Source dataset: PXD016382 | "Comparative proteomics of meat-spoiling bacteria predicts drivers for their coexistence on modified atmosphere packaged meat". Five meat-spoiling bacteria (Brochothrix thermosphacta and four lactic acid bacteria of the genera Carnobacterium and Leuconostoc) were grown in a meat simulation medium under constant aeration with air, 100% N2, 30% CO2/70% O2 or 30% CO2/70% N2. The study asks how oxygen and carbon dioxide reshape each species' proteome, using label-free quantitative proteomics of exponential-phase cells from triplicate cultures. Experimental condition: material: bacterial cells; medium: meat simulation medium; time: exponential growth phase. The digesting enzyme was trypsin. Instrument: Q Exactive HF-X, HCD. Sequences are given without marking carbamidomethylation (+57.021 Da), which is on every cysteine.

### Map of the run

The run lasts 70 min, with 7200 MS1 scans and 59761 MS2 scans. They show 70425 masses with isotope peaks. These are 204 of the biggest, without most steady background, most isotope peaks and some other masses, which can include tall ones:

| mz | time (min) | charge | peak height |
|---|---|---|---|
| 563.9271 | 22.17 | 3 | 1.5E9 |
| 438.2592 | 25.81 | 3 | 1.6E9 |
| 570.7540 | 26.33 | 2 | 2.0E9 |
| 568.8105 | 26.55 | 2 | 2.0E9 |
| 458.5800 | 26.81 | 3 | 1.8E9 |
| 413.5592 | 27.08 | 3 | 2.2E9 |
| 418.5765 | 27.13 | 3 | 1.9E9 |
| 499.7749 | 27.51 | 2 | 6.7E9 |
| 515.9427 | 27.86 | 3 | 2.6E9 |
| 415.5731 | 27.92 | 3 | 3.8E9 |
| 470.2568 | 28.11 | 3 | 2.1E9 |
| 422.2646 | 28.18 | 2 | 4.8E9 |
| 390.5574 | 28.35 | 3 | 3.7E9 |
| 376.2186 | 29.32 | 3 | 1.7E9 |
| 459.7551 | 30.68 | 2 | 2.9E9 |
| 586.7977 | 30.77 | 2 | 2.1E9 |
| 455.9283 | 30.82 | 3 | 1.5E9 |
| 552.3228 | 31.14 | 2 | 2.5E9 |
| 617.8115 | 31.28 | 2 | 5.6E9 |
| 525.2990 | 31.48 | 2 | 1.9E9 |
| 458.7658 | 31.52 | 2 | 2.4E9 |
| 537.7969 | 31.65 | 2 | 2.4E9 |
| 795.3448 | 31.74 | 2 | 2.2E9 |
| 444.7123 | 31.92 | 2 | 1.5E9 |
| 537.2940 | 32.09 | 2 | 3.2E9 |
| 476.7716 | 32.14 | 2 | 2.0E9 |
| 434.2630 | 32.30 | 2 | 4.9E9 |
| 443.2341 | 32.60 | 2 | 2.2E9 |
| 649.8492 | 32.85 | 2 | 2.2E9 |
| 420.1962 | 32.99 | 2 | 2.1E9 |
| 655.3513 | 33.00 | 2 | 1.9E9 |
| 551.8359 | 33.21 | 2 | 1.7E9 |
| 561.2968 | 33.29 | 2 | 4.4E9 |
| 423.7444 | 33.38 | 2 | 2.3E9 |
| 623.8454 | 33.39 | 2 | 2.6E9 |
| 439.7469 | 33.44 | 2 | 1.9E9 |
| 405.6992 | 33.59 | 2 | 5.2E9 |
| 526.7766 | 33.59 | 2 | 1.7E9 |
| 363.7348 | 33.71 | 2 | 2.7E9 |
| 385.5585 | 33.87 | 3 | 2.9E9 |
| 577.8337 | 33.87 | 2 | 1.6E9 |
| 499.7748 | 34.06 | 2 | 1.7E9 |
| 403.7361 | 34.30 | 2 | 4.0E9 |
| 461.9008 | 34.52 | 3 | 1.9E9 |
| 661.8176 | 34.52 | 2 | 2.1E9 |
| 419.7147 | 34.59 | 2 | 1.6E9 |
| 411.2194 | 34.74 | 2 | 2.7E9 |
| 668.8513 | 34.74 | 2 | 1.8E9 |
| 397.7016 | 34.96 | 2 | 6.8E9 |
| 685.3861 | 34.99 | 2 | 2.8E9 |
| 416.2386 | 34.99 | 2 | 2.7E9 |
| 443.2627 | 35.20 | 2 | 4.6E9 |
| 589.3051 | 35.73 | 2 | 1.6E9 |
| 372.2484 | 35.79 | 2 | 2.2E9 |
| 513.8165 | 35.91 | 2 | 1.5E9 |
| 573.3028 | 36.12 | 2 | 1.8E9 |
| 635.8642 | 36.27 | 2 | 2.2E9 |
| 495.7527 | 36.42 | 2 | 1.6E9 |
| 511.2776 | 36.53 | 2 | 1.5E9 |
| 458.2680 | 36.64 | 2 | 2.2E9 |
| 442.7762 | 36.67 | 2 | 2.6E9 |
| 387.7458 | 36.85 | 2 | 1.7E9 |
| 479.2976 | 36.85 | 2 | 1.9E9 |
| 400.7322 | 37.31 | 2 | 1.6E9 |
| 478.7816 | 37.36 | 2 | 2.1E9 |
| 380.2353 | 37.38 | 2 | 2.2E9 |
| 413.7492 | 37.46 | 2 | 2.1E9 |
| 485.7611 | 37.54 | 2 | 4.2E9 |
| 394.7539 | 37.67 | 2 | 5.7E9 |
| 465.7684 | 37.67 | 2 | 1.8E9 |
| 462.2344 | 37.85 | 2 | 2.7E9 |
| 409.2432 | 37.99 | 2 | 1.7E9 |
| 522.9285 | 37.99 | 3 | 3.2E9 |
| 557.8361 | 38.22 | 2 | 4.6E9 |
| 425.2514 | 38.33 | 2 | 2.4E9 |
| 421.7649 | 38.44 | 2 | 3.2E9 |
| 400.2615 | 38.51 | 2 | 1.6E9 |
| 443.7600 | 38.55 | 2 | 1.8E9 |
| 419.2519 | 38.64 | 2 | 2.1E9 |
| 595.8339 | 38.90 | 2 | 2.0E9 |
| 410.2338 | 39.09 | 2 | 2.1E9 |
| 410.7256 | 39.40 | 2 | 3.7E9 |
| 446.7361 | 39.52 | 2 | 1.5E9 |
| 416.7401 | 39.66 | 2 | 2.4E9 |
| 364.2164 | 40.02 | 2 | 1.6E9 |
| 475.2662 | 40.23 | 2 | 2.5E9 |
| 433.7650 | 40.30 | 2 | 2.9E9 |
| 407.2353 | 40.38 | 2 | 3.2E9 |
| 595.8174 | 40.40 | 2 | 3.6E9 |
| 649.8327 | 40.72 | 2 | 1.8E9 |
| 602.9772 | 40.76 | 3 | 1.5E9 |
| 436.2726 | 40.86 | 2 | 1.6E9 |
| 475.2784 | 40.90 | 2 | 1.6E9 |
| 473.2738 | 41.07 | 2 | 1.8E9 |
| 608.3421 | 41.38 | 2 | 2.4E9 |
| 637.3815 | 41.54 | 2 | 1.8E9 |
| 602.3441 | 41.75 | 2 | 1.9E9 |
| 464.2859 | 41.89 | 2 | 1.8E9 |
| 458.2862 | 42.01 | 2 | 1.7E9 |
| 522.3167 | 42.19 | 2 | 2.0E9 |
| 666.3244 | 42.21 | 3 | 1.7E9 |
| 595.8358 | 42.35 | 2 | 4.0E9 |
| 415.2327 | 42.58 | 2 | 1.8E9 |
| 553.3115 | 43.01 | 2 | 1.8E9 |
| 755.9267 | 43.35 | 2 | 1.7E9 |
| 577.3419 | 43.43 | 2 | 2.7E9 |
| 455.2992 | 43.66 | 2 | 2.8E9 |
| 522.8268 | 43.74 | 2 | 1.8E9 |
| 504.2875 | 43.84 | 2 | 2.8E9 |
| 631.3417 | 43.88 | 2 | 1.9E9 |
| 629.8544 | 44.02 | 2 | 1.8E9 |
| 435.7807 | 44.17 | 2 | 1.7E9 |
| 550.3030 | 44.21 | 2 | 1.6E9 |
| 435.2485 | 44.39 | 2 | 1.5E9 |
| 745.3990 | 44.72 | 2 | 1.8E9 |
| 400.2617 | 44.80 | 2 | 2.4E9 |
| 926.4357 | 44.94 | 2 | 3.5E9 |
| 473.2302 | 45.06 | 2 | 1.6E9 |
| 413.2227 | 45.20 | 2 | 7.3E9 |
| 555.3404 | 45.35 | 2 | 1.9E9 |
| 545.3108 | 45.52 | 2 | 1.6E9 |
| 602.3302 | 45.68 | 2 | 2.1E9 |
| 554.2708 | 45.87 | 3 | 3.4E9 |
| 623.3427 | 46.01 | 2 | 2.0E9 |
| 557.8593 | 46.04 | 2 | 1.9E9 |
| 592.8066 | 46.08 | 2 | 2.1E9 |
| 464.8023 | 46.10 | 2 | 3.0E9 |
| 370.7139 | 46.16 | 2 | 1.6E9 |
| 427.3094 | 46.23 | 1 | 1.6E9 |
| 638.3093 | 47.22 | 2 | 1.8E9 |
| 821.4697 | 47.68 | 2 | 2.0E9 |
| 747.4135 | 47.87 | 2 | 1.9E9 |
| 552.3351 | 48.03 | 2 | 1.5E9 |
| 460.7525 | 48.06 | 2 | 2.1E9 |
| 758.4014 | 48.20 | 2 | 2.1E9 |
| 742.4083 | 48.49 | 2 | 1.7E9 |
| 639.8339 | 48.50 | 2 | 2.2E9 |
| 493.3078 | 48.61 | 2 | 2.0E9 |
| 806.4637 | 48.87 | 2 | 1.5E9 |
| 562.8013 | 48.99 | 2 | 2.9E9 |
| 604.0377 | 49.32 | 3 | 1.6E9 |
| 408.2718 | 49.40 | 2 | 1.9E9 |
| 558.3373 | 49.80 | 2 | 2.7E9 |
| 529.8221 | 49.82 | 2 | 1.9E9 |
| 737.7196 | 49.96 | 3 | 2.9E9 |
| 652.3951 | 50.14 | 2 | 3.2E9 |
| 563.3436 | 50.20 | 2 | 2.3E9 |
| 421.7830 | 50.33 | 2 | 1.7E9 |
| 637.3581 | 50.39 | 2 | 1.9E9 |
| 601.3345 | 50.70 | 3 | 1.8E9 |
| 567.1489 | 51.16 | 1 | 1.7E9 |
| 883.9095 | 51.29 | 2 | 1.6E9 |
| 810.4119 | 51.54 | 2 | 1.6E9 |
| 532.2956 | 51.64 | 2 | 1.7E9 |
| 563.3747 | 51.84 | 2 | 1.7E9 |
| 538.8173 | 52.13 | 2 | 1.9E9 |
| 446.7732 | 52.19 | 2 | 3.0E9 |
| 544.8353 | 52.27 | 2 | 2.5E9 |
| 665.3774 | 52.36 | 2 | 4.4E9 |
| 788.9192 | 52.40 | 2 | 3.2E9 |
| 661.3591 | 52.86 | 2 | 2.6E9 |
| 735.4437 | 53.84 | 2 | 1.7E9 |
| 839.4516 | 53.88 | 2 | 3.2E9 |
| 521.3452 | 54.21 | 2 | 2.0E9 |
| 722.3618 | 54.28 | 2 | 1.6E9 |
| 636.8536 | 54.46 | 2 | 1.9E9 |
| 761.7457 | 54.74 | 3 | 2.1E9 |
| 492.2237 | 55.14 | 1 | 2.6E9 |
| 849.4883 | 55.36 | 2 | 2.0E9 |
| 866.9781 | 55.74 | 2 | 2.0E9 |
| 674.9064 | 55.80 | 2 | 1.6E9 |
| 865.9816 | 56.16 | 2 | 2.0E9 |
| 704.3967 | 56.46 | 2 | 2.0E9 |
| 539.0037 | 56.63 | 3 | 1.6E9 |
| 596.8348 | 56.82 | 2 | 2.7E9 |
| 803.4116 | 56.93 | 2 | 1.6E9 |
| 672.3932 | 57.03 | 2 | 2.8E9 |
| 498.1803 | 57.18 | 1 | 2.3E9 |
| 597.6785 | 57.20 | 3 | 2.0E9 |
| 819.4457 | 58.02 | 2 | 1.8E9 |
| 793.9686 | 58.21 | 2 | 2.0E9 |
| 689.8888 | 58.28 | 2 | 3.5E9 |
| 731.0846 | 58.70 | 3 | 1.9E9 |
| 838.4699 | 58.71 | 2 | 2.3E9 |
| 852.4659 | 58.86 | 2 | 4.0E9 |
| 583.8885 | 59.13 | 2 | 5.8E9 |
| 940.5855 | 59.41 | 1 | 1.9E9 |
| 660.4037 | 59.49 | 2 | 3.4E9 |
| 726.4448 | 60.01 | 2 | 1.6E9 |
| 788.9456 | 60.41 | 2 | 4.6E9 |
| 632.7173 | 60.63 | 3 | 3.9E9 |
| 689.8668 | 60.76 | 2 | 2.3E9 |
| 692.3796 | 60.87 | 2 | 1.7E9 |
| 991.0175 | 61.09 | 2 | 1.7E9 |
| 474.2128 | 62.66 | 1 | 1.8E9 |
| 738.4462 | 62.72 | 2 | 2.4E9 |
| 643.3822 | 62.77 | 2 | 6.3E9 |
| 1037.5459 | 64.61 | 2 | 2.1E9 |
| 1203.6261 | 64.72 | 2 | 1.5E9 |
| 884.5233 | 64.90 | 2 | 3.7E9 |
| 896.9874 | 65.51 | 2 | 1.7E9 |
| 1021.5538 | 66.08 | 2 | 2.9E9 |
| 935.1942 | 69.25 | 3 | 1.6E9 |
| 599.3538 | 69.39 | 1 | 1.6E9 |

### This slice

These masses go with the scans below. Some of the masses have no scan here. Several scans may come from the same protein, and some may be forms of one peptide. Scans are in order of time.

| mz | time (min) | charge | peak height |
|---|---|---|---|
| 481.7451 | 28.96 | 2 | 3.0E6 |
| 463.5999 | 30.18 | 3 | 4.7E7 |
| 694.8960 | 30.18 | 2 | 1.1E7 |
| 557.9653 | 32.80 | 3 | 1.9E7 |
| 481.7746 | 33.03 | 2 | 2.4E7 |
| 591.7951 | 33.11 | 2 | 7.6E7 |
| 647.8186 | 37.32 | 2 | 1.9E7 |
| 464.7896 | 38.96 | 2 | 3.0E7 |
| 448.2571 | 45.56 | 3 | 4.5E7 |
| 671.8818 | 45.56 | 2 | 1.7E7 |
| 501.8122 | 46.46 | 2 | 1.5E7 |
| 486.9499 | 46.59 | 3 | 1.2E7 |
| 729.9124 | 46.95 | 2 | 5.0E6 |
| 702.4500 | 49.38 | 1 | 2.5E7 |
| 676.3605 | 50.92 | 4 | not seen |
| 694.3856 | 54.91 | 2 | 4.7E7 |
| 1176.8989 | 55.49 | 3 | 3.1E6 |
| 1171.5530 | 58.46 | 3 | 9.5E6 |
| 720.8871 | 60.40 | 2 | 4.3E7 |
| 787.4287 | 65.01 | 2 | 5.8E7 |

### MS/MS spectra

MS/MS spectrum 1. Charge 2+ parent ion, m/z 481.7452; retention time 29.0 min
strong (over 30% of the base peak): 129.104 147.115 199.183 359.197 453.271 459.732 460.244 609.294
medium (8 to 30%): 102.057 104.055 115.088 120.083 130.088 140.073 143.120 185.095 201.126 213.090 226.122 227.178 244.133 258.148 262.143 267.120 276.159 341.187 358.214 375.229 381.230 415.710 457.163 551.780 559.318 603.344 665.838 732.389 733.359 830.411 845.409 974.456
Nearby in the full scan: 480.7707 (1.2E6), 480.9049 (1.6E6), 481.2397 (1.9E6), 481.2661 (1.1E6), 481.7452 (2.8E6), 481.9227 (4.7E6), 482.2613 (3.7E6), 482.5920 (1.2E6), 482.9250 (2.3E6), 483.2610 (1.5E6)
Sequence: ETEDIVEK (very high, 99%)
From: tRNA modification GTPase MnmE (mnmE, A0A1D2M074)
Interpreted peaks: {"a1": 102.06, "y1-H2O": 129.10, "y1-NH3": 130.09, "y1": 147.12, "b2-H2O": 213.09, "y2-H2O": 258.15, "y2": 276.16, "y3": 375.23, "b4-H2O": 457.16, "y5": 603.34, "y6": 732.39}
Further peaks fit a co-eluting peptide: ILDKEGNDVTPDK (3+), giving b2 227.18, y2 262.14, y3 359.20, y4 460.24, y5 559.32, y8 845.41, y9 974.46

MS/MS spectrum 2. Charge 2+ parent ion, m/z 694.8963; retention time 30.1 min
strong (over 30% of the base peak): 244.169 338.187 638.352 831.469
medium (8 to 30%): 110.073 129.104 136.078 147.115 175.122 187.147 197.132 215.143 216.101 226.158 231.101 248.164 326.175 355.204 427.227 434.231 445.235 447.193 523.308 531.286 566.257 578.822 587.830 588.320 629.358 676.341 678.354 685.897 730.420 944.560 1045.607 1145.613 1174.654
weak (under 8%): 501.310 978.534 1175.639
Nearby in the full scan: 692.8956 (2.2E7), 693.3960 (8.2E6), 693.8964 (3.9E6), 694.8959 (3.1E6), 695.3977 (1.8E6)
Sequence: LTETLTTQKEPK (very high, 99%)
From: serine-type D-Ala-D-Ala carboxypeptidase (CNY62_05985, A0A1D2M098)
Interpreted peaks: {"y1-H2O": 129.10, "y1": 147.12, "a2": 187.15, "b2-H2O": 197.13, "b2": 215.14, "y2-H2O": 226.16, "int(TE)": 231.10, "y2": 244.17, "b3-H2O": 326.18, "y3-H2O": 355.20, "b4-H2O": 427.23, "b4": 445.24, "y4": 501.31, "y9²⁺": 523.31, "y10-H2O²⁺": 578.82, "y10²⁺": 587.83, "y11²⁺": 638.35, "precursor-H2O²⁺": 685.90, "y6": 730.42, "y7": 831.47, "y8": 944.56, "y9": 1045.61, "b10": 1145.61, "y10": 1174.65}

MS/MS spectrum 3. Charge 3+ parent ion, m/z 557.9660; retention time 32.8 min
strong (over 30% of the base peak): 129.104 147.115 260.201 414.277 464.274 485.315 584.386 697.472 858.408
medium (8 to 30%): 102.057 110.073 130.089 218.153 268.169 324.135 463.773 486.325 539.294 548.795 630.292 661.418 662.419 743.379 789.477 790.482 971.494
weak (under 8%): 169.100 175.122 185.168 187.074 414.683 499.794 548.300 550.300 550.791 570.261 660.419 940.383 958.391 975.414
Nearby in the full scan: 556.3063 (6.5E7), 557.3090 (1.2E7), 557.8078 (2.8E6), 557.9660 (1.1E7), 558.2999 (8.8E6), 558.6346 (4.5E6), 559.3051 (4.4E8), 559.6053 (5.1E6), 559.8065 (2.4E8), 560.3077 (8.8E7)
Sequence: EDKTNSNGEIVAPVAK (low, 45%); or EDKTNSNGELVAPVAK (low, 45%)
The sequence fits with Ile and with Leu.
From: serine-type D-Ala-D-Ala carboxypeptidase (CNY62_05985, A0A1D2M098)
Interpreted peaks (best match): {"a1": 102.06, "y1-H2O": 129.10, "y1-NH3": 130.09, "y1": 147.12, "y2": 218.15, "int(VAP)": 268.17, "y4": 414.28, "b8-H2O²⁺": 414.68, "y5": 485.32, "b5-H2O": 570.26, "y6": 584.39, "y7": 697.47, "b9-NH3": 958.39, "b9": 975.41}

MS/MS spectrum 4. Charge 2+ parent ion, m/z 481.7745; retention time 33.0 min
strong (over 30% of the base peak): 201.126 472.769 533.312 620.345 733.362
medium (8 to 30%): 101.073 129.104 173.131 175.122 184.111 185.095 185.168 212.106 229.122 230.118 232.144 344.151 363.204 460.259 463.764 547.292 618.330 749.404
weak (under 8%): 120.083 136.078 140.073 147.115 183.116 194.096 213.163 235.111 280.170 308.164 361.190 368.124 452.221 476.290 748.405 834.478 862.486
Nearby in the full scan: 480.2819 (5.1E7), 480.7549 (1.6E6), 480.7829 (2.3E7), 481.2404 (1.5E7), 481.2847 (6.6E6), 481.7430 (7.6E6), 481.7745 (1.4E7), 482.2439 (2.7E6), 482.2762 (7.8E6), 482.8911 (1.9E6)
Sequence: QTLSGITSR (very high, 99%)
From: UDP-N-acetylglucosamine 2-epimerase (non-hydrolyzing) (mnaA, A0A2X0PVK8)
Interpreted peaks: {"a1": 101.07, "y1": 175.12, "b2-H2O": 212.11, "b2": 230.12, "y3": 363.20, "precursor-H2O²⁺": 472.77, "y4": 476.29, "y5": 533.31, "y6": 620.35, "y8": 834.48}
Further peaks fit a co-eluting peptide: DLDASVEGR (2+), giving b2 229.12, y2 232.14, b3 344.15, y3 361.19, y4 460.26, y5 547.29, y6 618.33, y7 733.36

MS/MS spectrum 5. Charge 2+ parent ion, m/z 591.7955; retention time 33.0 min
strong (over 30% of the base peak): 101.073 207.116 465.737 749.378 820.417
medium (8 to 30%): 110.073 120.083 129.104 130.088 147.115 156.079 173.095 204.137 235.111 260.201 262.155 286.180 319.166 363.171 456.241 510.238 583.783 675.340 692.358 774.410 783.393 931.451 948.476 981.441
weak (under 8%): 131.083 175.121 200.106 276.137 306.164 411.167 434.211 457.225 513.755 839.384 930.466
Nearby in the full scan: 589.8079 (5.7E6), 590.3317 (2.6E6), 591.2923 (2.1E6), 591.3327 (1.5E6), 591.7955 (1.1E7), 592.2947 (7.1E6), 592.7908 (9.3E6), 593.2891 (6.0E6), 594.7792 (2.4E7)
Sequence: SFQAGTSDEIK (very high, 99%)
From: serine-type D-Ala-D-Ala carboxypeptidase (CNY62_05985, A0A1D2M098)
Interpreted peaks: {"imm Q": 101.07, "imm F": 120.08, "y1-H2O": 129.10, "y1-NH3": 130.09, "y1": 147.12, "int(QA)": 200.11, "a2": 207.12, "b2": 235.11, "y2": 260.20, "int(FQ)": 276.14, "b3": 363.17, "b4": 434.21, "y9-H2O²⁺": 465.74, "y6": 692.36, "y7": 749.38, "y8": 820.42, "y9-H2O": 930.47, "y9-NH3": 931.45, "y9": 948.48}

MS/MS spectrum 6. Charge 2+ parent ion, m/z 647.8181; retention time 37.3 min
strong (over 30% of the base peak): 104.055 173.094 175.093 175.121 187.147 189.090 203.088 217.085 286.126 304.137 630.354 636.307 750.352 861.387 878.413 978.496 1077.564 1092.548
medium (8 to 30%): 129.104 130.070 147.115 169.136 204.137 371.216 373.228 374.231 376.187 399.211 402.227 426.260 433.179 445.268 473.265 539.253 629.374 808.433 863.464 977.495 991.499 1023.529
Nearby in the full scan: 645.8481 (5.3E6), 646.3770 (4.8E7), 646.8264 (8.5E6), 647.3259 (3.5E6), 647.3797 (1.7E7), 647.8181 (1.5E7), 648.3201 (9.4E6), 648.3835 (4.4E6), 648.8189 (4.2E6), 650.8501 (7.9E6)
Sequence: MATIQNPYGDGK (very high, 99%)
From: UDP-N-acetylglucosamine 2-epimerase (non-hydrolyzing) (mnaA, A0A2X0PVK8)
Interpreted peaks: {"imm M": 104.06, "y1-H2O": 129.10, "y1": 147.12, "int(AT)": 173.09, "a2": 175.09, "b2": 203.09, "y2": 204.14, "b3-H2O": 286.13, "b3": 304.14, "y4": 376.19, "b4-H2O": 399.21, "int(PYGD)": 433.18, "y5": 539.25, "y6": 636.31, "y7": 750.35, "y8-NH3": 861.39, "y8": 878.41, "y9": 991.50, "y10": 1092.55}

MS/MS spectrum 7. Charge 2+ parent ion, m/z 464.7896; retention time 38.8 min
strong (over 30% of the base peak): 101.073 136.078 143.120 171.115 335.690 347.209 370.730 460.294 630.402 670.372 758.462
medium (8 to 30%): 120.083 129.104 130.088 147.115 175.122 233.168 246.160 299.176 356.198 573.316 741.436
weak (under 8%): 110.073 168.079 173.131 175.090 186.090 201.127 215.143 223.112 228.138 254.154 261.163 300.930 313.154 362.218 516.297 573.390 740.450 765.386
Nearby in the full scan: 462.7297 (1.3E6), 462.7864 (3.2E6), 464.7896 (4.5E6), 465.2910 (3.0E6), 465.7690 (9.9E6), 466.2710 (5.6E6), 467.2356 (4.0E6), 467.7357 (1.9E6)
Sequence: AVQGILTAR (very high, 99%)
From: UDP-N-acetylglucosamine 2-epimerase (non-hydrolyzing) (mnaA, A0A2X0PVK8)
Interpreted peaks: {"imm Q": 101.07, "a2": 143.12, "b2": 171.12, "y1": 175.12, "int(QG)": 186.09, "int(LT)": 215.14, "int(VQ)": 228.14, "y2": 246.16, "b3": 299.18, "y3": 347.21, "b4": 356.20, "y7-H2O²⁺": 370.73, "y4": 460.29, "y6": 630.40, "y7-H2O": 740.45, "y7-NH3": 741.44, "y7": 758.46}

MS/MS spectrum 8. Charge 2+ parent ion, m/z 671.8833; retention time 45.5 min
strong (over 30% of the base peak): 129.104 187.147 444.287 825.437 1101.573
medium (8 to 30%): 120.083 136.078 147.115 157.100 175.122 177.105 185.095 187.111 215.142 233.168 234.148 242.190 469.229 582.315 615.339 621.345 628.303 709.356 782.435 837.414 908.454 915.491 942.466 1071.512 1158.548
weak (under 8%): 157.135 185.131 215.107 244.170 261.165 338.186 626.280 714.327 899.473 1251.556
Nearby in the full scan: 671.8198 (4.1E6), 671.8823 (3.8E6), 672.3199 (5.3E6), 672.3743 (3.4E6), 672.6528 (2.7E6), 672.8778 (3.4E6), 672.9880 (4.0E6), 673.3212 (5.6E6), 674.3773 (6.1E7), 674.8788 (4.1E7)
Sequence: IKWDDQLPISK (very high, 99%)
From: serine-type D-Ala-D-Ala carboxypeptidase (CNY62_05985, A0A1D2M098)
Interpreted peaks: {"y1-H2O": 129.10, "y1": 147.12, "y2": 234.15, "b2": 242.19, "y4": 444.29, "y10²⁺": 615.34, "b7": 899.47, "y8": 915.49, "y9": 1101.57}
Further peaks fit a co-eluting peptide: SPSECSILMYR (2+), giving y1 175.12, b2 185.10, y2 338.19, y3 469.23, y4 582.32, y6 782.44, y7 942.47, y8 1071.51, y9 1158.55

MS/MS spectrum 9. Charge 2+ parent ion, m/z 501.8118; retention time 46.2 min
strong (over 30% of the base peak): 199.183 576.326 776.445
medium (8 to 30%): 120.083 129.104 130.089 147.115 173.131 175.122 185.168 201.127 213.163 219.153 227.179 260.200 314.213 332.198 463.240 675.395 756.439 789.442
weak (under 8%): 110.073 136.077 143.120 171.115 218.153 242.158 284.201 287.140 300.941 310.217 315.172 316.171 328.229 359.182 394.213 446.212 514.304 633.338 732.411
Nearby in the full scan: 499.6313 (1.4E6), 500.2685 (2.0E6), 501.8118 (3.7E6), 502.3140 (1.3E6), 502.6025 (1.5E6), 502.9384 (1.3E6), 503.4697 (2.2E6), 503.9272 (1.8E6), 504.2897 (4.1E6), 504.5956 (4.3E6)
Sequence: LITVIMNAK (very high, 99%)
From: serine-type D-Ala-D-Ala carboxypeptidase (CNY62_05985, A0A1D2M098)
Interpreted peaks: {"y1-H2O": 129.10, "y1-NH3": 130.09, "y1": 147.12, "int(VI-CO)": 185.17, "a2": 199.18, "y2-NH3": 201.13, "int(VI)": 213.16, "y2": 218.15, "b2": 227.18, "b3-H2O": 310.22, "int(ITV)": 314.21, "y3-NH3": 315.17, "b3": 328.23, "y3": 332.20, "int(IMN)": 359.18, "y4-NH3": 446.21, "y4": 463.24, "y5": 576.33, "y6": 675.40, "y7": 776.45}

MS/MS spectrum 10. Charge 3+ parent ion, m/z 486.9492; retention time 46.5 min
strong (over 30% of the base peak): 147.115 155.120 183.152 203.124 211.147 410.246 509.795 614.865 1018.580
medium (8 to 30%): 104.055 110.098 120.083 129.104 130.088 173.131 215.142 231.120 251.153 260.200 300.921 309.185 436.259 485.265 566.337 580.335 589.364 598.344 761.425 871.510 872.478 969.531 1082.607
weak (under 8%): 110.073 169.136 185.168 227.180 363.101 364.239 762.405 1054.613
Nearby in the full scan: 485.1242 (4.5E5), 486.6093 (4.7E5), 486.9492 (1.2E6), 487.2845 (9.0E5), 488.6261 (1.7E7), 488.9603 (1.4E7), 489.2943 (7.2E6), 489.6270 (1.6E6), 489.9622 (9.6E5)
Sequence: VMPIFGTRPEAIK (very high, 99%)
From: UDP-N-acetylglucosamine 2-epimerase (non-hydrolyzing) (mnaA, A0A2X0PVK8)
Interpreted peaks: {"imm M": 104.06, "imm F": 120.08, "y1-H2O": 129.10, "y1-NH3": 130.09, "y1": 147.12, "int(PI-CO)": 183.15, "a2": 203.12, "int(PI)": 211.15, "b2": 231.12, "y2": 260.20, "y11³⁺": 410.25, "y8²⁺": 436.26, "y9²⁺": 509.80, "y10²⁺": 566.34, "y11²⁺": 614.87, "y8": 871.51, "y9": 1018.58}

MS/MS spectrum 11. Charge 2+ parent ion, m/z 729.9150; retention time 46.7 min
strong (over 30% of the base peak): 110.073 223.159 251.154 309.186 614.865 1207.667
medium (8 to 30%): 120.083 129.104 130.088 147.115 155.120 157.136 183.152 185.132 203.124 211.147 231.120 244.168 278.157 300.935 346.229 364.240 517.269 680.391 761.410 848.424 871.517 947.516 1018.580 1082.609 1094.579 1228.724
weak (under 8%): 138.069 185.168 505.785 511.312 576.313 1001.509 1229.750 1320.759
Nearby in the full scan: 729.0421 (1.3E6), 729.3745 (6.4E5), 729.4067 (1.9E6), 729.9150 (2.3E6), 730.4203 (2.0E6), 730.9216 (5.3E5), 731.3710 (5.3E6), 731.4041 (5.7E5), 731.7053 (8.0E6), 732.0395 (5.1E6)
Sequence: HIIFSVANQAVMK via the M+1 peak (high, 90%)
From: Large ribosomal subunit protein bL20 (rplT, A0A1D2LY64)
Interpreted peaks: {"imm H": 110.07, "imm F": 120.08, "y1-H2O": 129.10, "y1-NH3": 130.09, "y1": 147.12, "int(VM-CO)": 203.12, "a2": 223.16, "int(VM)": 231.12, "b2": 251.15, "y2": 278.16, "b3-H2O": 346.23, "b3": 364.24, "b9²⁺": 505.79, "b4": 511.31, "y7": 761.41, "y9": 947.52, "y10": 1094.58, "y11": 1207.67, "y12": 1320.76}

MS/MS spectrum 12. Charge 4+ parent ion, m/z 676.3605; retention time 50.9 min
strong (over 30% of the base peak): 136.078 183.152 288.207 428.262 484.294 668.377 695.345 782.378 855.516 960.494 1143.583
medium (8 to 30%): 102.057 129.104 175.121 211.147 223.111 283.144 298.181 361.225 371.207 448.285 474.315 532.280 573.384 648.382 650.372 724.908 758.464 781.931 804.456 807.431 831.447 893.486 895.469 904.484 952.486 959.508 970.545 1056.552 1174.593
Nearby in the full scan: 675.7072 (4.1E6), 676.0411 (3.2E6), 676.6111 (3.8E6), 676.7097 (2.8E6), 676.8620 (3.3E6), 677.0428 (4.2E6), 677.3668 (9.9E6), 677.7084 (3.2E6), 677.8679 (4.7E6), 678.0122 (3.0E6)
Sequence: LAEKLELGPHNFVNSTGLSYEDIR (high, 90%)
From: serine-type D-Ala-D-Ala carboxypeptidase (CNY62_05985, A0A1D2M098)
Interpreted peaks: {"imm E": 102.06, "imm Y": 136.08, "y1": 175.12, "y2": 288.21, "y4": 532.28, "y5": 695.35, "b13²⁺": 724.91, "b14²⁺": 781.93, "y6": 782.38, "y7": 895.47, "b17²⁺": 904.48, "y8": 952.49}
Further peaks fit a co-eluting peptide: RVDIPSYQVDPGQVISVR (3+), giving y3 361.23, b3 371.21, b4 484.29, y5 573.38, b6 668.38, y7 758.46, b7 831.45, y8 855.52, b8 959.51, y9 970.55

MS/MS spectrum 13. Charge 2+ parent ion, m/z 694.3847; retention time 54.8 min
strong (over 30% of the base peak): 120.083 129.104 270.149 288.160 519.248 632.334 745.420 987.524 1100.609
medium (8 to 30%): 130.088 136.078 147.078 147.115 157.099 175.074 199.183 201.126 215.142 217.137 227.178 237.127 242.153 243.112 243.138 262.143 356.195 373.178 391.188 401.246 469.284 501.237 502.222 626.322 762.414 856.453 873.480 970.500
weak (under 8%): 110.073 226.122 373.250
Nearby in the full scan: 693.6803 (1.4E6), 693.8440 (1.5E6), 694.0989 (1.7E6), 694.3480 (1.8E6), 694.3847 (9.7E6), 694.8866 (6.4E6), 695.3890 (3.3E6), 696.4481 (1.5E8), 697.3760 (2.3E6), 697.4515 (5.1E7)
Sequence: SSLLNQLIQEDK (very high, 99%)
From: tRNA modification GTPase MnmE (mnmE, A0A1D2M074)
Interpreted peaks: {"y1-H2O": 129.10, "y1-NH3": 130.09, "a2": 147.08, "y1": 147.12, "b2": 175.07, "int(LL-CO)": 199.18, "int(SL)": 201.13, "int(LL)": 227.18, "int(QL)": 242.15, "int(NQ)": 243.11, "y2": 262.14, "b3-H2O": 270.15, "b3": 288.16, "int(LNQ)": 356.20, "y3-H2O": 373.18, "a4": 373.25, "y3": 391.19, "b4": 401.25, "int(LLNQ)": 469.28, "y4-H2O": 501.24, "y4-NH3": 502.22, "y4": 519.25, "b6-NH3": 626.32, "y5": 632.33, "y6": 745.42, "y7-NH3": 856.45, "y7": 873.48, "y8-NH3": 970.50, "y8": 987.52, "y9": 1100.61}

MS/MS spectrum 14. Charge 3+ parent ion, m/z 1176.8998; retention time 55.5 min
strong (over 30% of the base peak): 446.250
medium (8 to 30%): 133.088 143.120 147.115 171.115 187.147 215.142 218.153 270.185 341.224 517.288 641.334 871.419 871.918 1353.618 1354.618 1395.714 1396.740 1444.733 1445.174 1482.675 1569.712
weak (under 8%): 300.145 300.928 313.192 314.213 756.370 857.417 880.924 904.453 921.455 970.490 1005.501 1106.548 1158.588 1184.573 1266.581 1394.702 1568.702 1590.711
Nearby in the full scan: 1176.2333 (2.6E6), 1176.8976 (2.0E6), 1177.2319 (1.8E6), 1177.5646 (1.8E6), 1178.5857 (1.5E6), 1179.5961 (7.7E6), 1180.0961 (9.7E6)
Sequence: AVVAANDPFNYGYLDNSEGVTM(+15.99)DVITDHDIEK (low, 60%)
From: serine-type D-Ala-D-Ala carboxypeptidase (CNY62_05985, A0A1D2M098), if the peptide is right
Interpreted peaks: {"a2": 143.12, "y1": 147.12, "b2": 171.12, "b3": 270.19, "b4": 341.22, "b7": 641.33, "y6": 756.37, "y7": 857.42, "y8": 970.49}
Further peaks fit a co-eluting peptide: TIVYNVNHSELDGSETVVSGASCTTNCLAPMAK (3+), giving b2 215.14, y2 218.15, b3 314.21, y4 446.25, y5 517.29, y8 904.45, y9 1005.50, y10 1106.55, y11 1266.58, y12 1353.62, y15 1568.70

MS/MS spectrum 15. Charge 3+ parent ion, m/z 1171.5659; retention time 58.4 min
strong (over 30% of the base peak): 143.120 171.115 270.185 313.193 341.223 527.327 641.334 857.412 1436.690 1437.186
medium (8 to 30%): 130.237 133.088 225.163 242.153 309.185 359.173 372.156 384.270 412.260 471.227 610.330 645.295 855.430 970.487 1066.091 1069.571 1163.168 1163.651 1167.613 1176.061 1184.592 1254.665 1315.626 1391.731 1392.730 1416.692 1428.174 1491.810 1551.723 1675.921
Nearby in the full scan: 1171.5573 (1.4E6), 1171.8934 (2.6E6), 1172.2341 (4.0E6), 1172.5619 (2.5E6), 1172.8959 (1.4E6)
Sequence: AVVAANDPFNYGYLDNSEGVTMDVITDHDIEK (high, 90%)
From: serine-type D-Ala-D-Ala carboxypeptidase (CNY62_05985, A0A1D2M098)
Interpreted peaks: {"a2": 143.12, "b2": 171.12, "int(VAA)": 242.15, "b3": 270.19, "b4": 341.22, "int(PFN)": 359.17, "int(AAND)": 372.16, "b5": 412.26, "b7": 641.33, "y7": 857.41, "y8": 970.49, "y9": 1069.57, "y21²⁺": 1176.06, "y10": 1184.59, "y11": 1315.63, "y12": 1416.69, "y25-NH3²⁺": 1428.17, "y25²⁺": 1436.69, "y25²⁺ 13C": 1437.19}

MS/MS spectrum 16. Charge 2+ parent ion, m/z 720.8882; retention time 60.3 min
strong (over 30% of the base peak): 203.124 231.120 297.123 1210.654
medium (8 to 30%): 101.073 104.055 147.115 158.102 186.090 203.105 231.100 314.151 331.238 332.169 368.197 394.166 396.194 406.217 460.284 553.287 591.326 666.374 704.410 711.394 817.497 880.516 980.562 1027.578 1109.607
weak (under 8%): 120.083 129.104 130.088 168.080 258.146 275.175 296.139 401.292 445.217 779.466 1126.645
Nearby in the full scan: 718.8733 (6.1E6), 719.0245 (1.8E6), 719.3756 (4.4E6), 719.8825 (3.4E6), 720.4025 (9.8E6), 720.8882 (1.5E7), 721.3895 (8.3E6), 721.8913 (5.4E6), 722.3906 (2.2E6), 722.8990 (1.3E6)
Sequence: MVTEYLLMEAIK (very high, 99%)
From: serine-type D-Ala-D-Ala carboxypeptidase (CNY62_05985, A0A1D2M098)
Interpreted peaks: {"imm M": 104.06, "y1-H2O": 129.10, "y1-NH3": 130.09, "y1": 147.12, "int(TE-CO)": 203.11, "a2": 203.12, "int(TE)": 231.10, "b2": 231.12, "y3": 331.24, "b3": 332.17, "int(TEY)": 394.17, "int(LMEA)": 445.22, "y4": 460.28, "y5": 591.33, "y6": 704.41, "y7": 817.50, "y8": 980.56, "y9": 1109.61, "y10": 1210.65}
Further peaks fit a co-eluting peptide: QGQVFTILFMQK (2+), giving b2 186.09, y2 275.18, b3 314.15, y3 406.22, y4 553.29, y5 666.37, y8 1027.58, y9 1126.65

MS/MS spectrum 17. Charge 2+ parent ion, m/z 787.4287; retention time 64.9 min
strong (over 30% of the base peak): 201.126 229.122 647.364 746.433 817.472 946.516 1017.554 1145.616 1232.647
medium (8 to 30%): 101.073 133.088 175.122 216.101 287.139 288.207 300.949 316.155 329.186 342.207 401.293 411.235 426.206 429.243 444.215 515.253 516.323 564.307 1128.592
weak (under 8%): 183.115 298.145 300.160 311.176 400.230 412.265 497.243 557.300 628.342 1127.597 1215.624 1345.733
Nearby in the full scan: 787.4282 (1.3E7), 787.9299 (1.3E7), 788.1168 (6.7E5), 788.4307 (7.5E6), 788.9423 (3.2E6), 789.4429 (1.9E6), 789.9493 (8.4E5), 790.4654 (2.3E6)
Sequence: IDLSQAEAVMDLIR (very high, 99%)
From: tRNA modification GTPase MnmE (mnmE, A0A1D2M074)
Interpreted peaks: {"imm Q": 101.07, "y1": 175.12, "a2": 201.13, "int(SQ)": 216.10, "b2": 229.12, "int(SQA)": 287.14, "y2": 288.21, "int(DLS-H2O)": 298.15, "int(EAV)": 300.16, "int(LSQ-H2O)": 311.18, "int(DLS)": 316.16, "int(LSQ)": 329.19, "b3": 342.21, "y7-H2O²⁺": 400.23, "y3": 401.29, "b4": 429.24, "int(DLSQ)": 444.22, "y4": 516.32, "b5": 557.30, "y10-H2O²⁺": 564.31, "b6": 628.34, "y5": 647.36, "y6": 746.43, "y7": 817.47, "y8": 946.52, "y9": 1017.55, "y10-H2O": 1127.60, "y10-NH3": 1128.59, "y10": 1145.62, "y11-NH3": 1215.62, "y11": 1232.65, "y12": 1345.73}

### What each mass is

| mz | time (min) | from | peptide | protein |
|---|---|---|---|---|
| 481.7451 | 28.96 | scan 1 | ETEDIVEK | mnmE |
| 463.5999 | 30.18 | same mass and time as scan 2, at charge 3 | LTETLTTQKEPK | serine-type D-Ala-D-Ala carboxypeptidase (A0A1D2M098) |
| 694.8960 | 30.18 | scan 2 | LTETLTTQKEPK | serine-type D-Ala-D-Ala carboxypeptidase (A0A1D2M098) |
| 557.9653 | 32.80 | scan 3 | EDKTNSNGEIVAPVAK (I or L uncertain) | serine-type D-Ala-D-Ala carboxypeptidase (A0A1D2M098) |
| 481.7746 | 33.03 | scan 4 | QTLSGITSR | mnaA |
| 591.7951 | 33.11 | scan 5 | SFQAGTSDEIK | serine-type D-Ala-D-Ala carboxypeptidase (A0A1D2M098) |
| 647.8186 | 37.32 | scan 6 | MATIQNPYGDGK | mnaA |
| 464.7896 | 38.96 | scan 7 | AVQGILTAR | mnaA |
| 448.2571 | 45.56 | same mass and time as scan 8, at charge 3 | IKWDDQLPISK | serine-type D-Ala-D-Ala carboxypeptidase (A0A1D2M098) |
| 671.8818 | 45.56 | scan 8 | IKWDDQLPISK | serine-type D-Ala-D-Ala carboxypeptidase (A0A1D2M098) |
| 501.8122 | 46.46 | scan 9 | LITVIMNAK | serine-type D-Ala-D-Ala carboxypeptidase (A0A1D2M098) |
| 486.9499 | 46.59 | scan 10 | VMPIFGTRPEAIK | mnaA |
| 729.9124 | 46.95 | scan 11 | HIIFSVANQAVMK via the M+1 peak | rplT |
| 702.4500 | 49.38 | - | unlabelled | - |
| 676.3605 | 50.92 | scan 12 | LAEKLELGPHNFVNSTGLSYEDIR | serine-type D-Ala-D-Ala carboxypeptidase (A0A1D2M098) |
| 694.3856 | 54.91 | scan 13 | SSLLNQLIQEDK | mnmE |
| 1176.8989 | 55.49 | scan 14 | AVVAANDPFNYGYLDNSEGVTM(+15.99)DVITDHDIEK (uncertain) | serine-type D-Ala-D-Ala carboxypeptidase (A0A1D2M098), if the peptide is right |
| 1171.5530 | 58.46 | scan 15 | AVVAANDPFNYGYLDNSEGVTMDVITDHDIEK | serine-type D-Ala-D-Ala carboxypeptidase (A0A1D2M098) |
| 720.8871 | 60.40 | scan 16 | MVTEYLLMEAIK | serine-type D-Ala-D-Ala carboxypeptidase (A0A1D2M098) |
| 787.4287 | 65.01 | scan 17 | IDLSQAEAVMDLIR | mnmE |

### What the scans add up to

- Scans 1, 13 and 17: 3 peptides of tRNA modification GTPase MnmE (mnmE, A0A1D2M074). These scans cover residues 127-140, 237-248 and 283-290 of its 461 residues.
- Scans 2, 3, 5, 8, 9, 12, 15 and 16: 8 peptides of serine-type D-Ala-D-Ala carboxypeptidase (CNY62_05985, A0A1D2M098). These scans cover residues 69-80, 84-94, 156-179, 221-231, 277-285, 334-345, 364-379 and 386-417 of its 448 residues. Scan 14 may belong here too.
- Scans 4, 6, 7 and 10: 4 peptides of UDP-N-acetylglucosamine 2-epimerase (non-hydrolyzing) (mnaA, A0A2X0PVK8). These scans cover residues 30-42, 92-100, 246-254 and 367-378 of its 402 residues.